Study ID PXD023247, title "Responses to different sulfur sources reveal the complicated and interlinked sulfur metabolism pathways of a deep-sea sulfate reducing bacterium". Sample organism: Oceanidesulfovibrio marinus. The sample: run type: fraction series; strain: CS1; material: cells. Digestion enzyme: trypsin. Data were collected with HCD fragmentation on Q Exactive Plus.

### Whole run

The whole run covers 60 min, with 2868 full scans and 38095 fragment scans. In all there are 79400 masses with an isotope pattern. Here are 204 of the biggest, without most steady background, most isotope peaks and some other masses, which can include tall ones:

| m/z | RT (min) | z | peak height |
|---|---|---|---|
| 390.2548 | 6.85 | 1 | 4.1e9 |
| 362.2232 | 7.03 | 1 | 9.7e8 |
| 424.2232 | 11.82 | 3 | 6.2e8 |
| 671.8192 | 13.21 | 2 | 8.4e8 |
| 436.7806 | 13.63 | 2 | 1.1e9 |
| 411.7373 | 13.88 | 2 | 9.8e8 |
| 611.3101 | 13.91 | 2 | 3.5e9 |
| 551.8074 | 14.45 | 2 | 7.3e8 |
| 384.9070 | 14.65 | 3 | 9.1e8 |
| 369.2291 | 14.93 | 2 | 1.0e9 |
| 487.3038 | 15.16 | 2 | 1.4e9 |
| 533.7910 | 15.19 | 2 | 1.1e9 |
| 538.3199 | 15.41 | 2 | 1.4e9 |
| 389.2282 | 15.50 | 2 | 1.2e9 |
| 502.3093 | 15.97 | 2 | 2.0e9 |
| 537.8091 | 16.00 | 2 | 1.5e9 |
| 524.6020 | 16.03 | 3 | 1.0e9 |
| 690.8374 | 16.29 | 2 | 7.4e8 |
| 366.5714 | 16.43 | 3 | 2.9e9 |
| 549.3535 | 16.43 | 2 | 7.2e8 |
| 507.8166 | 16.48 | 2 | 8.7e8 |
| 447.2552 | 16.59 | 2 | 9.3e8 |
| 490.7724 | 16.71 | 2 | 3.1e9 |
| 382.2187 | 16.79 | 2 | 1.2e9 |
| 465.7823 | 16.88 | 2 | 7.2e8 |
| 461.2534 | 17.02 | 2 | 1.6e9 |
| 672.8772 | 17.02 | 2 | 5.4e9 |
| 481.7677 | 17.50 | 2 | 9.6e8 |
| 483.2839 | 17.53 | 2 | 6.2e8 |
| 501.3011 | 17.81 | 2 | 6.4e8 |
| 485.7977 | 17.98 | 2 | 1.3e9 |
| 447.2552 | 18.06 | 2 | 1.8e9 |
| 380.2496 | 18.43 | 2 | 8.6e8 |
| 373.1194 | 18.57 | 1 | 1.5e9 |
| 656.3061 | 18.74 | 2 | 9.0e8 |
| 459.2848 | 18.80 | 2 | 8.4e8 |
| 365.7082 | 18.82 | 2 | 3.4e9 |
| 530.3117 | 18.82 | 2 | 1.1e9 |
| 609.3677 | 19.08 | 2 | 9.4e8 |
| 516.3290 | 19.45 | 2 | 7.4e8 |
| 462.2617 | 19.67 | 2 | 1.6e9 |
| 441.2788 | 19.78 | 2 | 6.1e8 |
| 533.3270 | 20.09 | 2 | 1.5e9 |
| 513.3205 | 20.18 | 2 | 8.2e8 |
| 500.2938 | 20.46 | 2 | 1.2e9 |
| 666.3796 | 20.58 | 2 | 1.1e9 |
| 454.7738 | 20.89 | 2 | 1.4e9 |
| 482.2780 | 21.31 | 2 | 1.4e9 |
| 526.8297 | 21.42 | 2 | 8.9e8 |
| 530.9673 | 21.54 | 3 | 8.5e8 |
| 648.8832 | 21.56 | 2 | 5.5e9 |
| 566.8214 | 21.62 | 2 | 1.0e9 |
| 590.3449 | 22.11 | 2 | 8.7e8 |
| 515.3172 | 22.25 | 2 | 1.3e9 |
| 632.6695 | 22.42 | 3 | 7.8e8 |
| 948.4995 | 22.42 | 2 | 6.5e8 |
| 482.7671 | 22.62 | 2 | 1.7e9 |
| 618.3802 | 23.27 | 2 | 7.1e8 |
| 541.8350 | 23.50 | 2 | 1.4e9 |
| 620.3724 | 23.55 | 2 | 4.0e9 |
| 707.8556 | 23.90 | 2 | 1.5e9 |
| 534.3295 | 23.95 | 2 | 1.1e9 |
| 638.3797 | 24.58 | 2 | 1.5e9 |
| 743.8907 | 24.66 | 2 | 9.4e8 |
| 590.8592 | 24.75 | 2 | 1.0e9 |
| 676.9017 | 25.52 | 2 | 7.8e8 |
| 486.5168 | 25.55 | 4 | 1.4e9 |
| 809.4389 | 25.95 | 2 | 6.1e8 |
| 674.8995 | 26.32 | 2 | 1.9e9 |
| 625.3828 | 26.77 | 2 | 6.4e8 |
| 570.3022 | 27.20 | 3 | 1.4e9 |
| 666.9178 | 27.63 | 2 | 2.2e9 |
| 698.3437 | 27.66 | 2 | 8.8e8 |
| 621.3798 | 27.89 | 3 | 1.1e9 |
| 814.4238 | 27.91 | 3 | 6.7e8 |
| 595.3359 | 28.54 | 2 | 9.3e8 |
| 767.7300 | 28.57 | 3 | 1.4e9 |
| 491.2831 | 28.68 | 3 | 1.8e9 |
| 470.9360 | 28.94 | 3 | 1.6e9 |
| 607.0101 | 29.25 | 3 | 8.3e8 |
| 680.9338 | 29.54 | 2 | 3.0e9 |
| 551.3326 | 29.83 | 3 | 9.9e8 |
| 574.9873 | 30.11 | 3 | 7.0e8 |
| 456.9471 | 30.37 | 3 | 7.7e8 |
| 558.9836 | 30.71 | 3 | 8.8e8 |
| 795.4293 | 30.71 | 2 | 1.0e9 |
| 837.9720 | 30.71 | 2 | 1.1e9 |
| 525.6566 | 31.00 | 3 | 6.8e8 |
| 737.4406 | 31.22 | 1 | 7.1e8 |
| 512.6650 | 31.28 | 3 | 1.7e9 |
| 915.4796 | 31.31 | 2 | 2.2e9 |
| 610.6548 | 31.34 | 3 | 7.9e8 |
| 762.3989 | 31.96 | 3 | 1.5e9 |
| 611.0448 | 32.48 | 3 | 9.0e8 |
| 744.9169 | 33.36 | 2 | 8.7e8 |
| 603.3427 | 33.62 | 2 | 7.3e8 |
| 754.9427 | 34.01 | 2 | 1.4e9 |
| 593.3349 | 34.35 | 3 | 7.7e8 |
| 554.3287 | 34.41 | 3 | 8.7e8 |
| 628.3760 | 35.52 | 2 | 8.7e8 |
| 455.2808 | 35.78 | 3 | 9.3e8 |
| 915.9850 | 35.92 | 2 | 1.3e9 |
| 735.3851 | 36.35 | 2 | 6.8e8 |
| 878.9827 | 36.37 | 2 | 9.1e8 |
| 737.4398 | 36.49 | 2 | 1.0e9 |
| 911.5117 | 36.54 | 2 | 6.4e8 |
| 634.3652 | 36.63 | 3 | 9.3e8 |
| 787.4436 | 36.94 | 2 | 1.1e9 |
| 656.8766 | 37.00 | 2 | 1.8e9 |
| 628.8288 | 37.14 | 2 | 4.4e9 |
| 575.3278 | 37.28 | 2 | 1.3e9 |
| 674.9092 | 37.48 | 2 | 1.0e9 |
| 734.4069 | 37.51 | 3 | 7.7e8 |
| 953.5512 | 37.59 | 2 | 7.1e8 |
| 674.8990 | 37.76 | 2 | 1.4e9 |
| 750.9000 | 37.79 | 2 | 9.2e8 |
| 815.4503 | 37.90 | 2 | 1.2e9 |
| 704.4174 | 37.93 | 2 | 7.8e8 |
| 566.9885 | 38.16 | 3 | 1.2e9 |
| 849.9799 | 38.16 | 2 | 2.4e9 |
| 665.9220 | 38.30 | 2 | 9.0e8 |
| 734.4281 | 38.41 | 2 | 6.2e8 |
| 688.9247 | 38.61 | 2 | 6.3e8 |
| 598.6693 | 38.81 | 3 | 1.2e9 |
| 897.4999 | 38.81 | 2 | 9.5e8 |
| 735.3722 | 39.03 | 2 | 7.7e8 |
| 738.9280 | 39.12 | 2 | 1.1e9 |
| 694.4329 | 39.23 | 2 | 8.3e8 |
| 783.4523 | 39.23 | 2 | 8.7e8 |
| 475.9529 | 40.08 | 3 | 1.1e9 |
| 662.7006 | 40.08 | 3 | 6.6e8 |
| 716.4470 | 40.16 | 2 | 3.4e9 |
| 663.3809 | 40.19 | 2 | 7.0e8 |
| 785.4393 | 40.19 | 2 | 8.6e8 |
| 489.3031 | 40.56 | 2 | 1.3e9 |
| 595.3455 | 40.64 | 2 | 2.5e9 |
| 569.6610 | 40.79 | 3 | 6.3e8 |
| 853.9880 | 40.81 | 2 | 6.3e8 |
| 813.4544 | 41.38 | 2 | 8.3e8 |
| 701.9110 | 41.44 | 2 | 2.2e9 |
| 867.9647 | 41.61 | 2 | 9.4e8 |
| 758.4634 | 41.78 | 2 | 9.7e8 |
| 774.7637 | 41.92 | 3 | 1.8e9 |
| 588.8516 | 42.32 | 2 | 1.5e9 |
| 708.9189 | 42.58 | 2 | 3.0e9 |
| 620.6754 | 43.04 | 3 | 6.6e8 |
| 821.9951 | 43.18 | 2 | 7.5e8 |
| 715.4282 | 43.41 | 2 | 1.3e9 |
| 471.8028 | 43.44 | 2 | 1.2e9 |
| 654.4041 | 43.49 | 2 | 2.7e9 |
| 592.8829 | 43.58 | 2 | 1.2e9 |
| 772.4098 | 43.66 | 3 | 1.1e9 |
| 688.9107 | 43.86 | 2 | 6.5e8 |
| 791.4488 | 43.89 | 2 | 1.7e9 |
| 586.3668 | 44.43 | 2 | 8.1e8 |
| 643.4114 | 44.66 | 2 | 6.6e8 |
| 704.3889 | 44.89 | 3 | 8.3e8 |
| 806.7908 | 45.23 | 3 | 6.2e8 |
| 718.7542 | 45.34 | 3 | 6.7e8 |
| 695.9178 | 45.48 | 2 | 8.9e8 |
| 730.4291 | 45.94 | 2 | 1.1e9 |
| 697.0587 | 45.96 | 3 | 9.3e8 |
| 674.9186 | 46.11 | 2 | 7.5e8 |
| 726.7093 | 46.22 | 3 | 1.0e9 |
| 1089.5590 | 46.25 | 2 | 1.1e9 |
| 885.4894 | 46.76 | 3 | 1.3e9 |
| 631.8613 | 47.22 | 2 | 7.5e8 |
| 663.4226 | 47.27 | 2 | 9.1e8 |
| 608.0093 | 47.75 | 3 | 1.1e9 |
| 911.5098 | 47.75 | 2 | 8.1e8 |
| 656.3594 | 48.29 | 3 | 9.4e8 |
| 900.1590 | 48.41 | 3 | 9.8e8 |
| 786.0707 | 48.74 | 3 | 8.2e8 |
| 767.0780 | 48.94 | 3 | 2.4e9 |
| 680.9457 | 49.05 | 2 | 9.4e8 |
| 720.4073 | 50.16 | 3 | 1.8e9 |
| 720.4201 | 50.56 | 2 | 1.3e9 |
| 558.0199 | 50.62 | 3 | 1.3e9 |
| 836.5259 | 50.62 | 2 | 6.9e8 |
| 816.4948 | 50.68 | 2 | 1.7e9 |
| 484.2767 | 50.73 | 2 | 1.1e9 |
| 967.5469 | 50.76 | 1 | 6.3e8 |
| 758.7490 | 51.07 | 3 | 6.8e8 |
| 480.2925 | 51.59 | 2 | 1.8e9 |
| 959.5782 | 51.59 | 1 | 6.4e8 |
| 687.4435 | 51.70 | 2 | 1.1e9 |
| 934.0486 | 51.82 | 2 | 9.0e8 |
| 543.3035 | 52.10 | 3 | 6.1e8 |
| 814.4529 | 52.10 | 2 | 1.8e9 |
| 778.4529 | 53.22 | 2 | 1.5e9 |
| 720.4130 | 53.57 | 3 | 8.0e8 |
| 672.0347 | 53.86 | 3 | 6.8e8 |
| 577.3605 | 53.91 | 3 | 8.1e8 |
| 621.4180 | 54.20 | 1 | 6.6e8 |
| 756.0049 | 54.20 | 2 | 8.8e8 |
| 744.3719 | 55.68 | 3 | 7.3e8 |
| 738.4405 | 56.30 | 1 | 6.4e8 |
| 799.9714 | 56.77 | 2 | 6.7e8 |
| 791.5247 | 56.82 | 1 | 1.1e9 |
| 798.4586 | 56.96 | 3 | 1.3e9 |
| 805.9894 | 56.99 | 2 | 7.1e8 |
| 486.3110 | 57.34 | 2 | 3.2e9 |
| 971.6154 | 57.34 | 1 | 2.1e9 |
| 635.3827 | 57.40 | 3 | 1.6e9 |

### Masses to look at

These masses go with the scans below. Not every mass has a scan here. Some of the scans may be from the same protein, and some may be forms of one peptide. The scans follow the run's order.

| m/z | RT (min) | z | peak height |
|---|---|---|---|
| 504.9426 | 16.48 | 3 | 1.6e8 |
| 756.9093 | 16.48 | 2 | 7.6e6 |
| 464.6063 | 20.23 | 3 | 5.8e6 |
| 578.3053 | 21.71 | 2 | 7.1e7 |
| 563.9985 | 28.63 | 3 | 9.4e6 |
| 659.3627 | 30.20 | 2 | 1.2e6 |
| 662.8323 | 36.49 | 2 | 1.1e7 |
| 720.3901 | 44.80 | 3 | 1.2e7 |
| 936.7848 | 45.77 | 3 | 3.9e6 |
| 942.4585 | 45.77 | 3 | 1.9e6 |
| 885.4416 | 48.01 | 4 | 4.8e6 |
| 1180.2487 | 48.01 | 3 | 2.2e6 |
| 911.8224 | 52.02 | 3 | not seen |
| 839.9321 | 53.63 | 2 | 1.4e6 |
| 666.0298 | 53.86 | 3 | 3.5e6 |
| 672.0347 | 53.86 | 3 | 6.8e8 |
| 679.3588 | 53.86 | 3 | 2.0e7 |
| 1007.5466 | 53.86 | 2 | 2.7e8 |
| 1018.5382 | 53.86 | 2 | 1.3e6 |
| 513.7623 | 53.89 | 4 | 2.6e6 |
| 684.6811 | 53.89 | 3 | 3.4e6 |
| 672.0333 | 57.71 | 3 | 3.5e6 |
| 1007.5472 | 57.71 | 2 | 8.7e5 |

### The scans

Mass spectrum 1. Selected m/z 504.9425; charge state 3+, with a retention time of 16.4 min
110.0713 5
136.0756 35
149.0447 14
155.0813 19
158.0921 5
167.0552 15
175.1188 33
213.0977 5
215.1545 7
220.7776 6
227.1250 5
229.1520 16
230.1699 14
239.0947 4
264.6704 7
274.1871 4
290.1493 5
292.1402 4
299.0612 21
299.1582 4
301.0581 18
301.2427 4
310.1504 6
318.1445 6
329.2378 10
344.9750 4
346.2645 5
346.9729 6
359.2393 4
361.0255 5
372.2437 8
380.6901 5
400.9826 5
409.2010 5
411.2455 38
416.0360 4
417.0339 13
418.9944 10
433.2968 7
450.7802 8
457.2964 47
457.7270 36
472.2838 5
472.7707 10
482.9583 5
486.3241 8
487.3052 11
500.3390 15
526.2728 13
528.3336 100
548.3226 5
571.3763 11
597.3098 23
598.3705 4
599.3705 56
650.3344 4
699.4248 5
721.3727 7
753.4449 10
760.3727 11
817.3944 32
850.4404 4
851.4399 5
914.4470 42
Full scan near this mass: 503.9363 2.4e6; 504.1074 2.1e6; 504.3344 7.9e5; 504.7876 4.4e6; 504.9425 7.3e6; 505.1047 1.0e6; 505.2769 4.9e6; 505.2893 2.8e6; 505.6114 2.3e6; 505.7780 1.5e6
Peak labels: 528.3336 b3, 599.3705 b4, 457.2964 b2, 914.4470 y8, 411.2455 y3, 457.7270 y8^2, 136.0756 Imm-Y, 175.1188 y1, 817.3944 y7, 597.3098 y5, 155.0813 PG internal, 500.3390 a3, 230.1699 tag ion, 526.2728 y4, 760.3727 y6, 571.3763 a4, 753.4449 b6, 329.2378 b1, 318.1445 PGY internal, 110.0713 Imm-H, 380.6901 y6^2, 409.2010 y7^2, 158.0921 y1-NH3, 299.1582 y5^2, 274.1871 y2, 301.2427 a1
Peptide call: [TMT6plex]-VQAAPGYADHVR (confidence 99%)
Source protein: Electron transfer flavoprotein-ubiquinone oxidoreductase (E8L03_08905, A0ABX6NM05)

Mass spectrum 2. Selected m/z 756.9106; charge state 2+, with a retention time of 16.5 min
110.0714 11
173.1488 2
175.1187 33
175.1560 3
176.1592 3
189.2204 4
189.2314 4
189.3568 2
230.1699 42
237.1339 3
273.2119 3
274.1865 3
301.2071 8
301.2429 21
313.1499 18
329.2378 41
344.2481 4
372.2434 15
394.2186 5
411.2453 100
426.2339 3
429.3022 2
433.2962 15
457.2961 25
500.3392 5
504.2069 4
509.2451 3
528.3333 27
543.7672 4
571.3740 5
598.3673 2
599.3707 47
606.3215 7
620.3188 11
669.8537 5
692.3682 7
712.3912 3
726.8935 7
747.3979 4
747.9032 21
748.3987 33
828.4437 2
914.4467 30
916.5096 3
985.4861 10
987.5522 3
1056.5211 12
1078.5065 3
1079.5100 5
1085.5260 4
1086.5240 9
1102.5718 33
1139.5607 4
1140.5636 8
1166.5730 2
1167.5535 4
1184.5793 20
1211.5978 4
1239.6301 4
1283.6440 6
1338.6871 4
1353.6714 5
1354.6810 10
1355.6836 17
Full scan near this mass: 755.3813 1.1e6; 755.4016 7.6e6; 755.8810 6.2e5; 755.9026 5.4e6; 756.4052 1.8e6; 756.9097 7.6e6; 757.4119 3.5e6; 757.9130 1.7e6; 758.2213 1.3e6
The same neutral mass as scan 1, in a different charge state and at about the same time. Recurring here: that scan's b1, b2, b3, b4, y1, y2, y3 and y8.
Peak labels: 411.2453 y3, 599.3707 b4, 230.1699 tag ion, 329.2378 b1, 1102.5718 b9, 175.1187 y1, 748.3987 parent-NH3^2, 914.4467 y8, 528.3333 b3, 457.2961 b2, 301.2429 a1, 747.9032 parent-H2O^2, 1184.5793 y11, 1056.5211 y10, 620.3188 b10^2, 110.0714 Imm-H, 985.4861 y9, 394.2186 y3-NH3, 571.3740 a4, 500.3392 a3, 669.8537 b11^2, 1239.6301 b10, 1167.5535 y11-NH3, 504.2069 PGYAD internal, 1338.6871 b11, 274.1865 y2, 987.5522 b8, 916.5096 b7, 509.2451 y4-NH3, 237.1339 HV internal, 1166.5730 y11-H2O, 429.3022 a2
Peptide call: [TMT6plex]-VQAAPGYADHVR (confidence 99%)
Source protein: Electron transfer flavoprotein-ubiquinone oxidoreductase (E8L03_08905, A0ABX6NM05)

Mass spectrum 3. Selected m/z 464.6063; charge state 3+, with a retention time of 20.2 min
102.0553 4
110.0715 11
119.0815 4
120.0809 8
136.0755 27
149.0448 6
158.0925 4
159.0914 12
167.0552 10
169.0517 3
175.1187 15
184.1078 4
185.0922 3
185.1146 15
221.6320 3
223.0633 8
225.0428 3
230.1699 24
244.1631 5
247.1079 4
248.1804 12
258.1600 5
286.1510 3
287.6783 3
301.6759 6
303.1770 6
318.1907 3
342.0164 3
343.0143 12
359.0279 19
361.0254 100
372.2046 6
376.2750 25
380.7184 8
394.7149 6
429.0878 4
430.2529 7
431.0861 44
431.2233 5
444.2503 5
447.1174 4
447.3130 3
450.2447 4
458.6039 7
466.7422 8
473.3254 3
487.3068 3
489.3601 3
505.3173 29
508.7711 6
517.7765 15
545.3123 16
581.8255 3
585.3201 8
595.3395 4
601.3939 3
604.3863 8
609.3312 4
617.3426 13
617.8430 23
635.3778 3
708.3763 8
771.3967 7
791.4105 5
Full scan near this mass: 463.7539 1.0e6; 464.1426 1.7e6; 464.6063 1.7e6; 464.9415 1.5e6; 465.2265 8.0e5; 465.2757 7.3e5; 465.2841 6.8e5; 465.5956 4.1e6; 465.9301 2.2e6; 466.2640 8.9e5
Peak labels: 505.3173 y2, 376.2750 y1, 230.1699 tag ion, 159.0914 Imm-W, 604.3863 y3, 585.3201 b3-NH3, 771.3967 b4-NH3, 458.6039 parent-H2O^3, 394.7149 b4^2, 301.6759 b3^2, 508.7711 b6^2, 258.1600 b2^2, 444.2503 b5^2, 102.0553 Imm-E, 487.3068 y2-H2O
Peptide call: [TMT6plex]-RESWVEK[TMT6plex] (confidence 99%)
Source protein: Electron transfer flavoprotein-ubiquinone oxidoreductase (E8L03_08905, A0ABX6NM05)

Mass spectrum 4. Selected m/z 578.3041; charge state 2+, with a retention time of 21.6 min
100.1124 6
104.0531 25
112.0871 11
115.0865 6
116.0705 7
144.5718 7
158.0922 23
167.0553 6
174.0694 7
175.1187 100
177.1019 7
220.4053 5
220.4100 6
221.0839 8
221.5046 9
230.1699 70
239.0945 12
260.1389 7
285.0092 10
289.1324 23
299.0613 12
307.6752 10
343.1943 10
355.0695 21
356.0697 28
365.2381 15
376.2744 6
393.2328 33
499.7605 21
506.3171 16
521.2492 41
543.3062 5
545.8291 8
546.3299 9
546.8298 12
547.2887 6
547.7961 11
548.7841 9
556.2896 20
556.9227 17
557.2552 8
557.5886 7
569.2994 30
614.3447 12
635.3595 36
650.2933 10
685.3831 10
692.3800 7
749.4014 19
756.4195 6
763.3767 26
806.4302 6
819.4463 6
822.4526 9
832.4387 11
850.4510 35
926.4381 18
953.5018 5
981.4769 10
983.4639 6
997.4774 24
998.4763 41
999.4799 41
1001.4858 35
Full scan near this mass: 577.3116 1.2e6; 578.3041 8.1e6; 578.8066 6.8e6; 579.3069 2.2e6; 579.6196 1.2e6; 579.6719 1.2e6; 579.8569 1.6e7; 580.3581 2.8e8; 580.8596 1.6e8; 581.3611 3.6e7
Peak labels: 175.1187 y1, 230.1699 tag ion, 521.2492 y5, 635.3595 b3, 850.4510 b6, 393.2328 b1, 569.2994 parent-H2O^2, 763.3767 y7, 104.0531 Imm-M, 158.0922 y1-NH3, 289.1324 y2-NH3, 749.4014 b5, 506.3171 b2, 365.2381 a1, 832.4387 b6-H2O, 112.0871 Imm-R-NH3, 650.2933 y6, 822.4526 a6, 692.3800 b4
Peptide call: [TMT6plex]-YLEGGTMR (confidence 99%)
Source protein: Electron transfer flavoprotein-ubiquinone oxidoreductase (E8L03_08905, A0ABX6NM05)

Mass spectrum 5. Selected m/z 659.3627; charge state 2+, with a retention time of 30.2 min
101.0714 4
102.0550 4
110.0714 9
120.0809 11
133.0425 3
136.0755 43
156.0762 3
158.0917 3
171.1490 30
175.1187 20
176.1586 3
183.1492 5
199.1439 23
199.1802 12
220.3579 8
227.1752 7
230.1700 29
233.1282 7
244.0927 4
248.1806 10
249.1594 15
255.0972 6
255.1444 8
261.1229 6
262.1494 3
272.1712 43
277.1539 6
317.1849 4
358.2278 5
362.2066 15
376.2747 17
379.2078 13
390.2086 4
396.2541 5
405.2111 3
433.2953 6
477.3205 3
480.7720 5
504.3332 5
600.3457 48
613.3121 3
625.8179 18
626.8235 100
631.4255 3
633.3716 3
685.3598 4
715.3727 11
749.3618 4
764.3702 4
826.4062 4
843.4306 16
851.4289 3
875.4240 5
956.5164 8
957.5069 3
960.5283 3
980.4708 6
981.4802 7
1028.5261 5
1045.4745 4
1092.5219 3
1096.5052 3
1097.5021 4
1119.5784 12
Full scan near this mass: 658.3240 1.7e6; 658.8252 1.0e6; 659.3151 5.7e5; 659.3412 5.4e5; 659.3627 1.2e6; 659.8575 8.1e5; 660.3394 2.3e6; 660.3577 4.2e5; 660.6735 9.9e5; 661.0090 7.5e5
Peak labels: 600.3457 y6, 136.0755 Imm-Y, 171.1490 a2, 199.1439 b2, 175.1187 y1, 843.4306 y8, 362.2066 b3, 1119.5784 y10, 715.3727 y7, 956.5164 y9, 826.4062 y8-NH3, 101.0714 Imm-Q, 390.2086 y4, 158.0917 y1-NH3, 262.1494 y2, 405.2111 YLQ internal
Peptide call: VVYLQDPIGASR (confidence 99%)
Source protein: Electron transfer flavoprotein-ubiquinone oxidoreductase (E8L03_08905, A0ABX6NM05)

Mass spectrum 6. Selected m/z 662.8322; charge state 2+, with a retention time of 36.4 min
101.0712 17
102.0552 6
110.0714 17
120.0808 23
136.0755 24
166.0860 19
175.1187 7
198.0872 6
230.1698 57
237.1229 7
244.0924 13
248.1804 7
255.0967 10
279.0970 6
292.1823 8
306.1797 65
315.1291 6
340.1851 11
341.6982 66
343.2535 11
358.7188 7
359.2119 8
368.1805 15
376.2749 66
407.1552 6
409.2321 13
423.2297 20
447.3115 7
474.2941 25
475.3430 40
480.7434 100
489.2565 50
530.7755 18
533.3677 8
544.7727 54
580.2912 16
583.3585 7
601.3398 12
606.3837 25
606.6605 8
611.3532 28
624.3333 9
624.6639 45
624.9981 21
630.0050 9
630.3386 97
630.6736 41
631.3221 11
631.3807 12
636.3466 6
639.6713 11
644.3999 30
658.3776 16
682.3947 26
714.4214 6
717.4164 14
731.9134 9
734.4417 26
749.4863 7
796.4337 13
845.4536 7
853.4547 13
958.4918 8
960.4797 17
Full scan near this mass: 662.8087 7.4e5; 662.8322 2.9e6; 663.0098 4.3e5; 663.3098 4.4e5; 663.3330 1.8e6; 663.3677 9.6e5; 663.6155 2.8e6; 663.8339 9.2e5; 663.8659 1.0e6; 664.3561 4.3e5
Peak labels: 480.7434 b6^2, 341.6982 b4^2, 230.1698 tag ion, 544.7727 b7^2, 611.3532 b3, 682.3947 b4, 474.2941 b2, 136.0755 Imm-Y, 120.0808 Imm-F, 423.2297 b5^2, 166.0860 y1, 110.0714 Imm-H, 101.0712 Imm-Q, 960.4797 b6, 580.2912 b8^2, 343.2535 b1, 845.4536 b5, 237.1229 y2, 583.3585 a3, 315.1291 DQA internal, 407.1552 YDQ internal
Peptide call: [TMT6plex]-LMHAYDQAF (confidence 99%)
Source protein: Glutamate 5-kinase (proB, A0A6P1ZGX7)

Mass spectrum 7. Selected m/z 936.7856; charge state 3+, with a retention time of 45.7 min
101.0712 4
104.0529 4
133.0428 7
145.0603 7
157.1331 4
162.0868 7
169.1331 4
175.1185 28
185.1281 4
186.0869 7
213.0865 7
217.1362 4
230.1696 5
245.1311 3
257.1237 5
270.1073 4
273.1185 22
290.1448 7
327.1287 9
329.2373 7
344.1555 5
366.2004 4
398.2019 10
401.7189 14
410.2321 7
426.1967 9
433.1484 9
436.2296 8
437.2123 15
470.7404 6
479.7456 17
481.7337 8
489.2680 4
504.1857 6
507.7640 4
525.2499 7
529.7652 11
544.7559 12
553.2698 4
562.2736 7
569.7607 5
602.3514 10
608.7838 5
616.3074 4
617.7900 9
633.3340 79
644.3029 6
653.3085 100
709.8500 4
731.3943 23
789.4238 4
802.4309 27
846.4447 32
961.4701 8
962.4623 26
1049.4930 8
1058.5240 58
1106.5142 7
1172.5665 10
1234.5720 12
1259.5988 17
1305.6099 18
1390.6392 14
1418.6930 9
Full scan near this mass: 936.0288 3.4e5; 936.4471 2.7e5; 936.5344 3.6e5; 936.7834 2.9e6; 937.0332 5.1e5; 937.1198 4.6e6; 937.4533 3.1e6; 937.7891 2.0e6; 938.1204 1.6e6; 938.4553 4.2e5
Peak labels: 633.3340 y5, 1058.5240 y10, 846.4447 y8, 175.1185 y1, 802.4309 b5, 962.4623 b6, 731.3943 b4, 273.1185 y2-NH3, 1305.6099 b10, 1259.5988 y12, 437.2123 y3, 1390.6392 y13, 1234.5720 b9, 529.7652 y10^2, 1172.5665 y11, 602.3514 b3, 1418.6930 b11, 327.1287 NPD internal, 433.1484 C[Carbamidomethyl]SGQ internal, 426.1967 PDGGV internal, 1049.4930 b7, 961.4701 y9, 1106.5142 b8, 186.0869 GQ internal, 290.1448 y2, 145.0603 SG internal, 213.0865 PD internal, 133.0428 Imm-C(cam), 329.2373 b1, 344.1555 SGQA internal, 257.1237 GQA internal, 230.1696 tag ion, 789.4238 y7, 616.3074 y5-NH3, 270.1073 PDG internal, 489.2680 b2, 104.0529 Imm-M, 185.1281 AI internal, 101.0712 Imm-Q, 157.1331 AI-CO internal, 217.1362 IM-CO internal, 245.1311 IM internal
Peptide call: [TMT6plex]-VC[Carbamidomethyl]IEAC[Carbamidomethyl]SGQAIMSNPDGGVPVFDR (confidence 99%)
Source protein: Electron transfer flavoprotein-ubiquinone oxidoreductase (E8L03_08905, A0ABX6NM05)

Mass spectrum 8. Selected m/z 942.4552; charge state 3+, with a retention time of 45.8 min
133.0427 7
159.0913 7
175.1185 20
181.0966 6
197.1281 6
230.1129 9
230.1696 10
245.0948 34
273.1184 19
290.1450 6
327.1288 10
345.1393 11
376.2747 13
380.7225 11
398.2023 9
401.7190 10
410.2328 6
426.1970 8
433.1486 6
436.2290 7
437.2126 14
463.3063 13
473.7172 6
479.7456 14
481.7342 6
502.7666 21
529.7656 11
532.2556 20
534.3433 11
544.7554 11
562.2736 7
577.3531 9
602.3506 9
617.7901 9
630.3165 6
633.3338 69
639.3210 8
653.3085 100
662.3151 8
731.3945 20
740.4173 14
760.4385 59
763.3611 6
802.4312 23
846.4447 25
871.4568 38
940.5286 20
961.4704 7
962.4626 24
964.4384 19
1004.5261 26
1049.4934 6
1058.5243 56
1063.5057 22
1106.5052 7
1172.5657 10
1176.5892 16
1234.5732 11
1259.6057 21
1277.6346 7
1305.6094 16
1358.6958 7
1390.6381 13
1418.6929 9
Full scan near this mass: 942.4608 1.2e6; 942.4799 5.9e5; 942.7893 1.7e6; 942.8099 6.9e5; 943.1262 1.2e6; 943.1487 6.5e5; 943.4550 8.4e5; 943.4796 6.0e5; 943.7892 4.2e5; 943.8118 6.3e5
Peak labels: 633.3338 y5, 1058.5243 y10, 846.4447 y8, 962.4626 b6, 802.4312 b5, 1259.6057 y12, 175.1185 y1, 731.3945 b4, 273.1184 y2-NH3, 1305.6094 b10, 437.2126 y3, 529.7656 y10^2, 1234.5732 b9, 1172.5657 y11, 230.1696 tag ion, 327.1288 NPD internal, 1418.6929 b11, 602.3506 b3, 426.1970 PDGGV internal, 133.0427 Imm-C(cam), 961.4704 y9, 1106.5052 b8, 1049.4934 b7, 433.1486 C[Carbamidomethyl]SGQ internal, 290.1450 y2
Peptide call: [TMT6plex]-VC[Carbamidomethyl]IEAC[Carbamidomethyl]SGQAIM[Oxidation]SNPDGGVPVFDR as its M+1 isotope (confidence 90%)
Source protein: Electron transfer flavoprotein-ubiquinone oxidoreductase (E8L03_08905, A0ABX6NM05)

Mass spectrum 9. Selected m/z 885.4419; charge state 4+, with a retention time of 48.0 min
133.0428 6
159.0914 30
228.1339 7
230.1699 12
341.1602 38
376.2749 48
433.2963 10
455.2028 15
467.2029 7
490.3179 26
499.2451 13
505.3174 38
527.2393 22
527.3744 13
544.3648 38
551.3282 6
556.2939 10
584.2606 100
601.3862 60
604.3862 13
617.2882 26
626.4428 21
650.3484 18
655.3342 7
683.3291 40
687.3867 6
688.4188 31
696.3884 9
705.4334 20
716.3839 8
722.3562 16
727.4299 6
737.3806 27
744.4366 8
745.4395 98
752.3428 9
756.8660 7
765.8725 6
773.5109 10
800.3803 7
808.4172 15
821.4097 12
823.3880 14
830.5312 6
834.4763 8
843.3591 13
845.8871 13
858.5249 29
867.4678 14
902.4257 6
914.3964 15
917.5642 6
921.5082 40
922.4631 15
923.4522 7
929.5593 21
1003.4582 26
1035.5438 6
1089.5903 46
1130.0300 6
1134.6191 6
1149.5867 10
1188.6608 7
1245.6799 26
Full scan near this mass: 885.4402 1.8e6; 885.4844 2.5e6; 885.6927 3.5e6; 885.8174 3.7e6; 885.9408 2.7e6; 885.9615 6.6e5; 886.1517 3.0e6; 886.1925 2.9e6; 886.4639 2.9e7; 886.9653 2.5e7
Peak labels: 376.2749 y1, 737.3806 y5, 490.3179 y3, 617.2882 b9^2, 1003.4582 b16^2, 650.3484 y4, 722.3562 b11^2, 922.4631 y7, 808.4172 y6, 845.8871 b13^2, 230.1699 tag ion, 821.4097 b5, 556.2939 b3, 1149.5867 y9, 433.2963 y2, 756.8660 b12-H2O^2, 765.8725 b12^2, 1130.0300 b19-H2O^2, 902.4257 b14^2, 1035.5438 y8, 133.0428 Imm-C(cam)
Peptide call: [TMT6plex]-NPDQHPDAEPLSC[Carbamidomethyl]ISDIASLNLNASC[Carbamidomethyl]GGK[TMT6plex] (confidence 99%)
Source protein: Glutamate 5-kinase (proB, A0A6P1ZGX7)
Apparently also in the isolation window: [TMT6plex]-ALIVFGSTTGNTENVSETVEK[TMT6plex]/3 at m/z 885.48, with 505.3174 y2, 527.3744 b3, 604.3862 y3, 626.4428 b4, 705.4334 y4, 773.5109 b5, 830.5312 b6, 834.4763 y5, 917.5642 b7, 921.5082 y6, 1134.6191 y8

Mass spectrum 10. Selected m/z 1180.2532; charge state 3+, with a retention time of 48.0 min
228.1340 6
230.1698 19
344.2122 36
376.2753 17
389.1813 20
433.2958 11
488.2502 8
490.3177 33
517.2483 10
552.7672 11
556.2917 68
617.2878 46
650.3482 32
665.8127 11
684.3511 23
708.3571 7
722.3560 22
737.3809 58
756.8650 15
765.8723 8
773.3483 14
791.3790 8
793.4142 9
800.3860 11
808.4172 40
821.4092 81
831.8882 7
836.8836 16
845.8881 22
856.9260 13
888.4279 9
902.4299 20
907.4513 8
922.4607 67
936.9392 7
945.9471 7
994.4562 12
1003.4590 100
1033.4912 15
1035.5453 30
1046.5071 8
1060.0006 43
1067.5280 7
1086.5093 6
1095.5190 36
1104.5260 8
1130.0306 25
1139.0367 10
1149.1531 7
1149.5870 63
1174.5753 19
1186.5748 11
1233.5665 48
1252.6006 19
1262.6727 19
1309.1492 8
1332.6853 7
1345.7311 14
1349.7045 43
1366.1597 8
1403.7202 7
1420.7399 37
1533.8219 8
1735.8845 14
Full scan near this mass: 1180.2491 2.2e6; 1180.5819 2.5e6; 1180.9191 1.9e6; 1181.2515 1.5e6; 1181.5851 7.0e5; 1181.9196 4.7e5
The same neutral mass as scan 9, in a different charge state and at about the same time. Shared peaks include scan 9's y2, y3, y4, y5, y6, y7, y8 and y9.
Peak labels: 1003.4590 b16^2, 821.4092 b5, 556.2917 b3, 922.4607 y7, 1149.5870 y9, 737.3809 y5, 1233.5665 b9, 617.2878 b9^2, 1349.7045 y11, 1060.0006 b17^2, 808.4172 y6, 1420.7399 y12, 344.2122 b1, 1095.5190 b18^2, 490.3177 y3, 650.3482 y4, 1035.5453 y8, 1130.0306 b19-H2O^2, 684.3511 b4, 845.8881 b13^2, 722.3560 b11^2, 902.4299 b14^2, 230.1698 tag ion, 1252.6006 b21^2, 1262.6727 y10, 1174.5753 parent-NH3^3, 376.2753 y1, 836.8836 b13-H2O^2, 1033.4912 b7, 756.8650 b12-H2O^2, 1735.8845 y15, 994.4562 b16-H2O^2, 1186.5748 b20-H2O^2, 552.7672 b8^2, 433.2958 y2, 665.8127 b10^2, 1139.0367 b19^2, 517.2483 b7^2, 793.4142 a5, 1104.5260 b8, 1309.1492 b22^2, 1533.8219 y13, 765.8723 b12^2, 1366.1597 b23^2, 945.9471 b15^2, 1403.7202 y12-NH3, 936.9392 b15-H2O^2, 1332.6853 y11-NH3, 228.1340 LN internal, 1086.5093 b8-H2O
Peptide call: [TMT6plex]-NPDQHPDAEPLSC[Carbamidomethyl]ISDIASLNLNASC[Carbamidomethyl]GGK[TMT6plex] (confidence 99%)
Source protein: Glutamate 5-kinase (proB, A0A6P1ZGX7)

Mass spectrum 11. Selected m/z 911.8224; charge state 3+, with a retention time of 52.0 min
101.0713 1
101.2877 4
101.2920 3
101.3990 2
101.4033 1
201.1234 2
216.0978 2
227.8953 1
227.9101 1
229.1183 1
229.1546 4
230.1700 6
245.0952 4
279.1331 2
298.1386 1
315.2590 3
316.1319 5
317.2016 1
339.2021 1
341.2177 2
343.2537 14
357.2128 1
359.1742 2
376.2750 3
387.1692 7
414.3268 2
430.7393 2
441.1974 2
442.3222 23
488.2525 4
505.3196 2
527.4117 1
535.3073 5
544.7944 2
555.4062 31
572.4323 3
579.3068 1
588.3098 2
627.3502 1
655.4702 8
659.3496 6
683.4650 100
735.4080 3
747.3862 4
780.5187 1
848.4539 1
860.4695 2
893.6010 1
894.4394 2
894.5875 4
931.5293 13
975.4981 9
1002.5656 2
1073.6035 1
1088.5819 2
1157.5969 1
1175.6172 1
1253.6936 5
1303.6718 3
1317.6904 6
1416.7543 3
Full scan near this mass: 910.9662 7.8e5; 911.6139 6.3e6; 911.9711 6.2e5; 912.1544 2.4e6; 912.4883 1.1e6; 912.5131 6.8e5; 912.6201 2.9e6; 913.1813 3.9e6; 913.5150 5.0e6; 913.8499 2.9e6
Peak labels: 931.5293 y6, 975.4981 b7, 659.3496 y10^2, 230.1700 tag ion, 1317.6904 y10, 1253.6936 y10-CH4SO, 535.3073 b3, 747.3862 b5, 1303.6718 b10, 376.2750 y1, 1416.7543 b11, 735.4080 y4, 1088.5819 b8, 860.4695 b6, 1002.5656 y7, 505.3196 y2, 101.0713 Imm-Q, 1073.6035 y8, 627.3502 y10-CH4SO^2, 1175.6172 b9, 1157.5969 b9-H2O
Peptide call: [TMT6plex]-ASFPDLDLSQIPM[Oxidation]AAPVTEEK[TMT6plex] (confidence 99%)
Source protein: Electron transfer flavoprotein-ubiquinone oxidoreductase (E8L03_08905, A0ABX6NM05)

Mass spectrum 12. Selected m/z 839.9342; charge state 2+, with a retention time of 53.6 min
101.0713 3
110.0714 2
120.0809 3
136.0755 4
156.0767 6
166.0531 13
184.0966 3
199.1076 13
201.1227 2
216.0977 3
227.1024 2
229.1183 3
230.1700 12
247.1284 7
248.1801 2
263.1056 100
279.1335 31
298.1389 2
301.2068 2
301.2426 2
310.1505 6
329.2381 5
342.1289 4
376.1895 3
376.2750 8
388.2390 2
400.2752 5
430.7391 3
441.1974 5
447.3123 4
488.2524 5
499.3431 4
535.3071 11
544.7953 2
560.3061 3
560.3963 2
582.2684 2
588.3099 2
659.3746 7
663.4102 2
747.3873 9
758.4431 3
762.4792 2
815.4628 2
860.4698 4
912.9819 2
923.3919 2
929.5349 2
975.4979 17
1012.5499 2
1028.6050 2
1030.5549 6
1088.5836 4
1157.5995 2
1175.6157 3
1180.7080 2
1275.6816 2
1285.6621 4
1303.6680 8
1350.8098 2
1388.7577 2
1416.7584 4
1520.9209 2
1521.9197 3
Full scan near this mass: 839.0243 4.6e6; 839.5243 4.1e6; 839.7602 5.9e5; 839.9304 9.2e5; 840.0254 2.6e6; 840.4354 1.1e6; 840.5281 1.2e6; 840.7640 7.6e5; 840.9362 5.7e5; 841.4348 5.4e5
Compared with scan 11, the neutral mass is about 1054.59 Da lighter. The peaks in common include that scan's b3, b5, b6, b7, b8, b9, b10 and b11. Moved by the same mass: that scan's y10 to 263.1056 (y2 here).
Peak labels: 263.1056 y2, 975.4979 b7, 199.1076 y2-CH4SO, 166.0531 y1, 230.1700 tag ion, 535.3071 b3, 747.3873 b5, 1303.6680 b10, 441.1974 PDLD internal, 1416.7584 b11, 860.4698 b6, 1285.6621 b10-H2O, 1088.5836 b8, 229.1183 DL internal, 120.0809 Imm-F, 216.0977 SQ internal, 1175.6157 b9, 376.1895 y3, 101.0713 Imm-Q, 1157.5995 b9-H2O, 388.2390 b2, 301.2068 b1, 201.1227 LS internal, 1275.6816 a10, 1388.7577 a11
Peptide call: [TMT6plex]-ASFPDLDLSQIPM[Oxidation] (confidence 99%)
Source protein: Electron transfer flavoprotein-ubiquinone oxidoreductase (E8L03_08905, A0ABX6NM05)

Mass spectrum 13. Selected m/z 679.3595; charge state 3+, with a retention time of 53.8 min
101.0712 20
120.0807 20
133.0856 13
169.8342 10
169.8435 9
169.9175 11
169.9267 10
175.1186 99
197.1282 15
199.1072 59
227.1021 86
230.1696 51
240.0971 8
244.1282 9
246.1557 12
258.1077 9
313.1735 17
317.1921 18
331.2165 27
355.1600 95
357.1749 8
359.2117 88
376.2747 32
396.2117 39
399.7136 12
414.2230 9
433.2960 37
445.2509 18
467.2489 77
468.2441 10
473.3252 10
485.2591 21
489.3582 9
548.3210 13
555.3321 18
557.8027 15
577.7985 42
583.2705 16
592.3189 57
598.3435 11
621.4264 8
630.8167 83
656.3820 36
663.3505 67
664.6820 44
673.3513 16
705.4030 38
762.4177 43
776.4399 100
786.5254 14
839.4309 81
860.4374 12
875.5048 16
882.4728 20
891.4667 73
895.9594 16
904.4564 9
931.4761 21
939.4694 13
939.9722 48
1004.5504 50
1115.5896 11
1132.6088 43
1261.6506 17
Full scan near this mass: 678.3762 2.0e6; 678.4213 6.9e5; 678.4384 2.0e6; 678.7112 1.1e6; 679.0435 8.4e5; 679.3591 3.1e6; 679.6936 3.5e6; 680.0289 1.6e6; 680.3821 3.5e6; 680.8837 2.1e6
Peak labels: 776.4399 y7, 175.1186 y1, 359.2117 b1, 839.4309 y15^2, 891.4667 y8, 199.1072 TP internal, 592.3189 y5, 230.1696 tag ion, 1004.5504 y9, 1132.6088 y10, 705.4030 y6, 656.3820 b4, 331.2165 a1, 120.0807 Imm-F, 101.0712 Imm-Q, 445.2509 y4, 555.3321 b3, 317.1921 y3, 673.3513 parent-H2O^3, 557.8027 y10-H2O^2, 197.1282 PV internal, 246.1557 y2, 1115.5896 y10-NH3, 904.4564 b6, 357.1749 QLD internal
Peptide call: [TMT6plex]-EPVTPEQLDALFQAAR and a sodium ion in place of a proton (+21.982 Da), position not fixed by the fragments (confidence 90%)
Source protein: Nitroreductase domain-containing protein (DQK91_16410, A0A6P1ZDI9)

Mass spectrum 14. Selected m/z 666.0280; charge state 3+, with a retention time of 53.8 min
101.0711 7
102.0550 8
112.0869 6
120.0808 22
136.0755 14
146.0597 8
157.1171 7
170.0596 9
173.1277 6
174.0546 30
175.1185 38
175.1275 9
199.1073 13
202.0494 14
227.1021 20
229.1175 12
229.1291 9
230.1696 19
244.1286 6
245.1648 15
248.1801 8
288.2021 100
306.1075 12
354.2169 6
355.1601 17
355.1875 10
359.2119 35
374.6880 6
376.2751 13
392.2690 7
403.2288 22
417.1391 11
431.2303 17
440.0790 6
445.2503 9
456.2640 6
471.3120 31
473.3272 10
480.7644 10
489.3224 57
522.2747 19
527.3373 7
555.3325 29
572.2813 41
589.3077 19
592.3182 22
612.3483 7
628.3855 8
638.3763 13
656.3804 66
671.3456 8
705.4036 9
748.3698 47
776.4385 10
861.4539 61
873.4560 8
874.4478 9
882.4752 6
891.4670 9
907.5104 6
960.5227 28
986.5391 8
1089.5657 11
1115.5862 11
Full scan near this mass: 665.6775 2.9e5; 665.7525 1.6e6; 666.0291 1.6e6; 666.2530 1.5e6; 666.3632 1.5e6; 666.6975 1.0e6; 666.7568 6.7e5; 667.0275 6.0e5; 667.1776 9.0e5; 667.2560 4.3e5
Compared with scan 13, this peptide measures about 39.99 Da lighter. Shared peaks include that scan's b1, b3, b4, y1, y4, y5, y6 and y7.
Peak labels: 656.3804 b4, 175.1185 y1, 359.2119 b1, 555.3325 b3, 120.0808 Imm-F, 592.3182 y5, 230.1696 tag ion, 355.1601 PEQ internal, 776.4385 y7, 445.2503 y4, 229.1291 y2-NH3, 705.4036 y6, 873.4560 y8, 628.3855 a4, 102.0550 Imm-E, 986.5391 y9, 101.0711 Imm-Q, 527.3373 a3, 456.2640 b2, 112.0869 Imm-R-NH3, 882.4752 b6
Peptide call: [TMT6plex]-EPVTPEQLD[Dehydrated]ALFQAAR (confidence 50%); or [TMT6plex]-EPVTPE[Dehydrated]QLDALFQAAR (confidence 20%); or something else (confidence 30%)
These differ only in where the modification sits.
Source protein: Nitroreductase domain-containing protein (DQK91_16410, A0A6P1ZDI9), if the peptide is right

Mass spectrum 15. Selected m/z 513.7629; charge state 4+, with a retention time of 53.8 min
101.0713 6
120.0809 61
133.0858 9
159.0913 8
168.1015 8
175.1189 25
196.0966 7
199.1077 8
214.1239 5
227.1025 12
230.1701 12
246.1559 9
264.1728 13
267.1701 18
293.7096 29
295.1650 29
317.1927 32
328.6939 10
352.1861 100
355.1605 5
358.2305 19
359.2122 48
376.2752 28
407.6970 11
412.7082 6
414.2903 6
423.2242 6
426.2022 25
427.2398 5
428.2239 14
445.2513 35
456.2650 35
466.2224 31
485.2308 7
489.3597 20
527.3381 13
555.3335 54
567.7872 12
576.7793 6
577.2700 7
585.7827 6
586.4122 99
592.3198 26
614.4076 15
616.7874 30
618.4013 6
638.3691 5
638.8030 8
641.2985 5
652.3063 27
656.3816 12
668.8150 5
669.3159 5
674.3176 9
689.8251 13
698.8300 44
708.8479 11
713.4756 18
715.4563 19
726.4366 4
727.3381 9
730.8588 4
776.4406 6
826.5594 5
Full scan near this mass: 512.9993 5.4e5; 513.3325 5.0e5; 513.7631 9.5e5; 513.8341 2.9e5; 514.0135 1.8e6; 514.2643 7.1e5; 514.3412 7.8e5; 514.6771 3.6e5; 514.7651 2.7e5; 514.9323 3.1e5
Against scan 13, the neutral mass is about 15.97 Da heavier. Shared peaks include that scan's b3, b4, y1, y2, y3, y4, y5 and y7.
Peak labels: 120.0809 Imm-F, 555.3335 b3, 359.2122 b1, 698.8300 y12^2, 445.2513 y4, 456.2650 b2, 317.1927 y3, 592.3198 y5, 175.1189 y1, 428.2239 y4-NH3, 689.8251 y12-H2O^2, 527.3381 a3, 230.1701 tag ion, 656.3816 b4, 246.1559 y2, 577.2700 y10-NH3^2, 585.7827 y10^2, 776.4406 y7, 576.7793 y10-H2O^2, 101.0713 Imm-Q, 638.3691 b4-H2O, 641.2985 y11-H2O^2, 355.1605 PEQ internal, 427.2398 y4-H2O
Peptide call: [TMT6plex]-EPVTPEQLDALFQAAR with a calcium ion in place of two protons (+37.947 Da); the site is not settled (confidence 90%)
Source protein: Nitroreductase domain-containing protein (DQK91_16410, A0A6P1ZDI9)

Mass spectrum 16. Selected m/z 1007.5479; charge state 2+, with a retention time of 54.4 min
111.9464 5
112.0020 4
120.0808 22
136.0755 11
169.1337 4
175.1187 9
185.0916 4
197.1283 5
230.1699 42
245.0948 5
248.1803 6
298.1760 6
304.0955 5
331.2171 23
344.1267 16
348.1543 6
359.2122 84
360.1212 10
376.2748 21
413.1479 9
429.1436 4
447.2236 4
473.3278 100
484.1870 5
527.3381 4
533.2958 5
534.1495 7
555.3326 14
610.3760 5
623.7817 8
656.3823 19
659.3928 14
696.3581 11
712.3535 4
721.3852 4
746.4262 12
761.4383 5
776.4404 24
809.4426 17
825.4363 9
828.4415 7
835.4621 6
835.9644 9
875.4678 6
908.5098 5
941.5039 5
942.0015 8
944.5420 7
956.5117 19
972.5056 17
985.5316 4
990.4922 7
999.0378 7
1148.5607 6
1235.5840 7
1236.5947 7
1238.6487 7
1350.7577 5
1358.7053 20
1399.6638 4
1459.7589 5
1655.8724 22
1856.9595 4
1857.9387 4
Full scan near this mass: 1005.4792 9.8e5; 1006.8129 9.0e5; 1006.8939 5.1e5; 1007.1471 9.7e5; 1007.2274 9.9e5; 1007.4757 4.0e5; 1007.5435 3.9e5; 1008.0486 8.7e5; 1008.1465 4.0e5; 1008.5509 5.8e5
Compared with scan 13, the neutral mass is about 21.98 Da lighter. Recurring here: scan 13's b1, b3, b4, y1 and y7. Moved by the same mass, divided by the ion's charge: that scan's y15^2 to 828.4415.
Peak labels: 359.2122 b1, 230.1699 tag ion, 776.4404 y7, 331.2171 a1, 120.0808 Imm-F, 1655.8724 y15, 1358.7053 y12, 656.3823 b4, 555.3326 b3, 175.1187 y1, 1238.6487 b9, 828.4415 y15^2, 999.0378 parent-NH3^2, 298.1760 PVT internal, 1459.7589 y13, 527.3381 a3, 447.2236 DALF internal
Peptide call: [TMT6plex]-EPVTPEQLDALFQAAR (confidence 90%)
Source protein: Nitroreductase domain-containing protein (DQK91_16410, A0A6P1ZDI9)

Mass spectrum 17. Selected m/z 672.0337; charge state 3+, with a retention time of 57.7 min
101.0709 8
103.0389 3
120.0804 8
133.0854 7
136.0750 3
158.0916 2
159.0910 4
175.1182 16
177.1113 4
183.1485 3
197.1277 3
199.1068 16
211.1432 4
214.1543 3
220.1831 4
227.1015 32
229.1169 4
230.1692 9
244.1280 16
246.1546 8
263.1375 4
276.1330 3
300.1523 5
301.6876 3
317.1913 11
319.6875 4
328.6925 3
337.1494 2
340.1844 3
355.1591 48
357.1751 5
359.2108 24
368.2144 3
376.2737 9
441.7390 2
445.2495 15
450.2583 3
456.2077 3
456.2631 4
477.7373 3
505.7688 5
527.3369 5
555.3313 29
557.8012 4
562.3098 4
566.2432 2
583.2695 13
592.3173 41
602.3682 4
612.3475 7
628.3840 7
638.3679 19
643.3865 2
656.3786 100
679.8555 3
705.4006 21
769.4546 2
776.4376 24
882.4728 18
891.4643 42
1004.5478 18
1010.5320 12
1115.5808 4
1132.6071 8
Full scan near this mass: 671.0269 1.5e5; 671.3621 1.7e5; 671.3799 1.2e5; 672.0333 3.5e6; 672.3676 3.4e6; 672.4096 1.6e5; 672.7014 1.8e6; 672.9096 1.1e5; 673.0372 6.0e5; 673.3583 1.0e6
The same neutral mass as scan 16, at another charge, but 3 min later. Recurring here: scan 16's b1, b3, b4, y1 and y7.
Peak labels: 656.3786 b4, 355.1591 PEQ internal, 891.4643 y8, 592.3173 y5, 227.1015 PE internal, 555.3313 b3, 359.2108 b1, 776.4376 y7, 705.4006 y6, 638.3679 b4-H2O, 1004.5478 y9, 882.4728 b6, 199.1068 TP internal, 175.1182 y1, 445.2495 y4, 583.2695 PEQLD internal, 1010.5320 b7, 317.1913 y3, 230.1692 tag ion, 101.0709 Imm-Q, 120.0804 Imm-F, 246.1546 y2, 1132.6071 y10, 628.3840 a4, 357.1751 QLD internal, 527.3369 a3, 300.1523 LDA internal, 557.8012 y10-H2O^2, 456.2631 b2, 1115.5808 y10-NH3, 229.1169 LD internal, 276.1330 FQ internal, 197.1277 PV internal, 456.2077 TPEQ internal, 679.8555 y12^2, 337.1494 PEQ-H2O internal, 158.0916 y1-NH3
Peptide call: [TMT6plex]-EPVTPEQLDALFQAAR (confidence 99%)
Source protein: Nitroreductase domain-containing protein (DQK91_16410, A0A6P1ZDI9)

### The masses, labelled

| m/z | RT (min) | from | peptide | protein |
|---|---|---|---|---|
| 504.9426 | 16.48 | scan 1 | [TMT6plex]-VQAAPGYADHVR | Electron transfer flavoprotein-ubiquinone oxidoreductase (A0ABX6NM05) |
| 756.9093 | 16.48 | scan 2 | [TMT6plex]-VQAAPGYADHVR | Electron transfer flavoprotein-ubiquinone oxidoreductase (A0ABX6NM05) |
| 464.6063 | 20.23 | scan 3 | [TMT6plex]-RESWVEK[TMT6plex] | Electron transfer flavoprotein-ubiquinone oxidoreductase (A0ABX6NM05) |
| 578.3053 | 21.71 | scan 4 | [TMT6plex]-YLEGGTMR | Electron transfer flavoprotein-ubiquinone oxidoreductase (A0ABX6NM05) |
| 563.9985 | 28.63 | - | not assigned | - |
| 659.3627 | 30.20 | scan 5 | VVYLQDPIGASR | Electron transfer flavoprotein-ubiquinone oxidoreductase (A0ABX6NM05) |
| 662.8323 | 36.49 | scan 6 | [TMT6plex]-LMHAYDQAF | proB |
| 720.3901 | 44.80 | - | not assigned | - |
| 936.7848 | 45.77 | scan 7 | [TMT6plex]-VC[Carbamidomethyl]IEAC[Carbamidomethyl]SGQAIMSNPDGGVPVFDR | Electron transfer flavoprotein-ubiquinone oxidoreductase (A0ABX6NM05) |
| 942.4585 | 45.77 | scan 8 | [TMT6plex]-VC[Carbamidomethyl]IEAC[Carbamidomethyl]SGQAIM[Oxidation]SNPDGGVPVFDR as its M+1 isotope | Electron transfer flavoprotein-ubiquinone oxidoreductase (A0ABX6NM05) |
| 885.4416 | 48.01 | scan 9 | [TMT6plex]-NPDQHPDAEPLSC[Carbamidomethyl]ISDIASLNLNASC[Carbamidomethyl]GGK[TMT6plex] | proB |
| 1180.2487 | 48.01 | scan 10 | [TMT6plex]-NPDQHPDAEPLSC[Carbamidomethyl]ISDIASLNLNASC[Carbamidomethyl]GGK[TMT6plex] | proB |
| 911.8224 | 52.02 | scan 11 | [TMT6plex]-ASFPDLDLSQIPM[Oxidation]AAPVTEEK[TMT6plex] | Electron transfer flavoprotein-ubiquinone oxidoreductase (A0ABX6NM05) |
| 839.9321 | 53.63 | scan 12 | [TMT6plex]-ASFPDLDLSQIPM[Oxidation] | Electron transfer flavoprotein-ubiquinone oxidoreductase (A0ABX6NM05) |
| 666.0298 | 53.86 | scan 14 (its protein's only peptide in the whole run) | [TMT6plex]-EPVTPEQLD[Dehydrated]ALFQAAR (uncertain) | Nitroreductase domain-containing protein (A0A6P1ZDI9), if the peptide is right (rests on one peptide) |
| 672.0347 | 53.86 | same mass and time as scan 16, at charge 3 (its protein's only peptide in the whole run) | [TMT6plex]-EPVTPEQLDALFQAAR | Nitroreductase domain-containing protein (A0A6P1ZDI9) (rests on one peptide) |
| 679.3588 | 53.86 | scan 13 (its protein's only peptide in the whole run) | [TMT6plex]-EPVTPEQLDALFQAAR and a sodium ion in place of a proton (+21.982 Da), position not fixed by the fragments | Nitroreductase domain-containing protein (A0A6P1ZDI9) (rests on one peptide) |
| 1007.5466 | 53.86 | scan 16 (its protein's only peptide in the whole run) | [TMT6plex]-EPVTPEQLDALFQAAR | Nitroreductase domain-containing protein (A0A6P1ZDI9) (rests on one peptide) |
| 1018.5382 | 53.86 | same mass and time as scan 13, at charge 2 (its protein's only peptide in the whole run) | [TMT6plex]-EPVTPEQLDALFQAAR and a sodium ion in place of a proton (+21.982 Da), position not fixed by the fragments | Nitroreductase domain-containing protein (A0A6P1ZDI9) (rests on one peptide) |
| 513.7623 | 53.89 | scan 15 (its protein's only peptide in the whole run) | [TMT6plex]-EPVTPEQLDALFQAAR and a calcium ion in place of two protons (+37.947 Da), position not fixed by the fragments | Nitroreductase domain-containing protein (A0A6P1ZDI9) (rests on one peptide) |
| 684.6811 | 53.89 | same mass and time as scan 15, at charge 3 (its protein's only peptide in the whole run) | [TMT6plex]-EPVTPEQLDALFQAAR + a calcium ion in place of two protons (+37.947 Da) (site open) | Nitroreductase domain-containing protein (A0A6P1ZDI9) (rests on one peptide) |
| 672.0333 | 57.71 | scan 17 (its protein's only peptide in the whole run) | [TMT6plex]-EPVTPEQLDALFQAAR | Nitroreductase domain-containing protein (A0A6P1ZDI9) (rests on one peptide) |
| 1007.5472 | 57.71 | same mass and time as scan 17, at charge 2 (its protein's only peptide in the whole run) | [TMT6plex]-EPVTPEQLDALFQAAR | Nitroreductase domain-containing protein (A0A6P1ZDI9) (rests on one peptide) |

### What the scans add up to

- Scans 1, 2, 3, 4, 5, 7, 8, 11 and 12: 7 peptides of Electron transfer flavoprotein-ubiquinone oxidoreductase (E8L03_08905, A0ABX6NM05). These scans cover residues 71-103, 317-324, 403-409, 518-529 and 543-566 of its 606 residues.
- Scans 6, 9 and 10: 2 peptides of Glutamate 5-kinase (proB, A0A6P1ZGX7). These scans cover residues 98-106 and 193-221 of its 395 residues.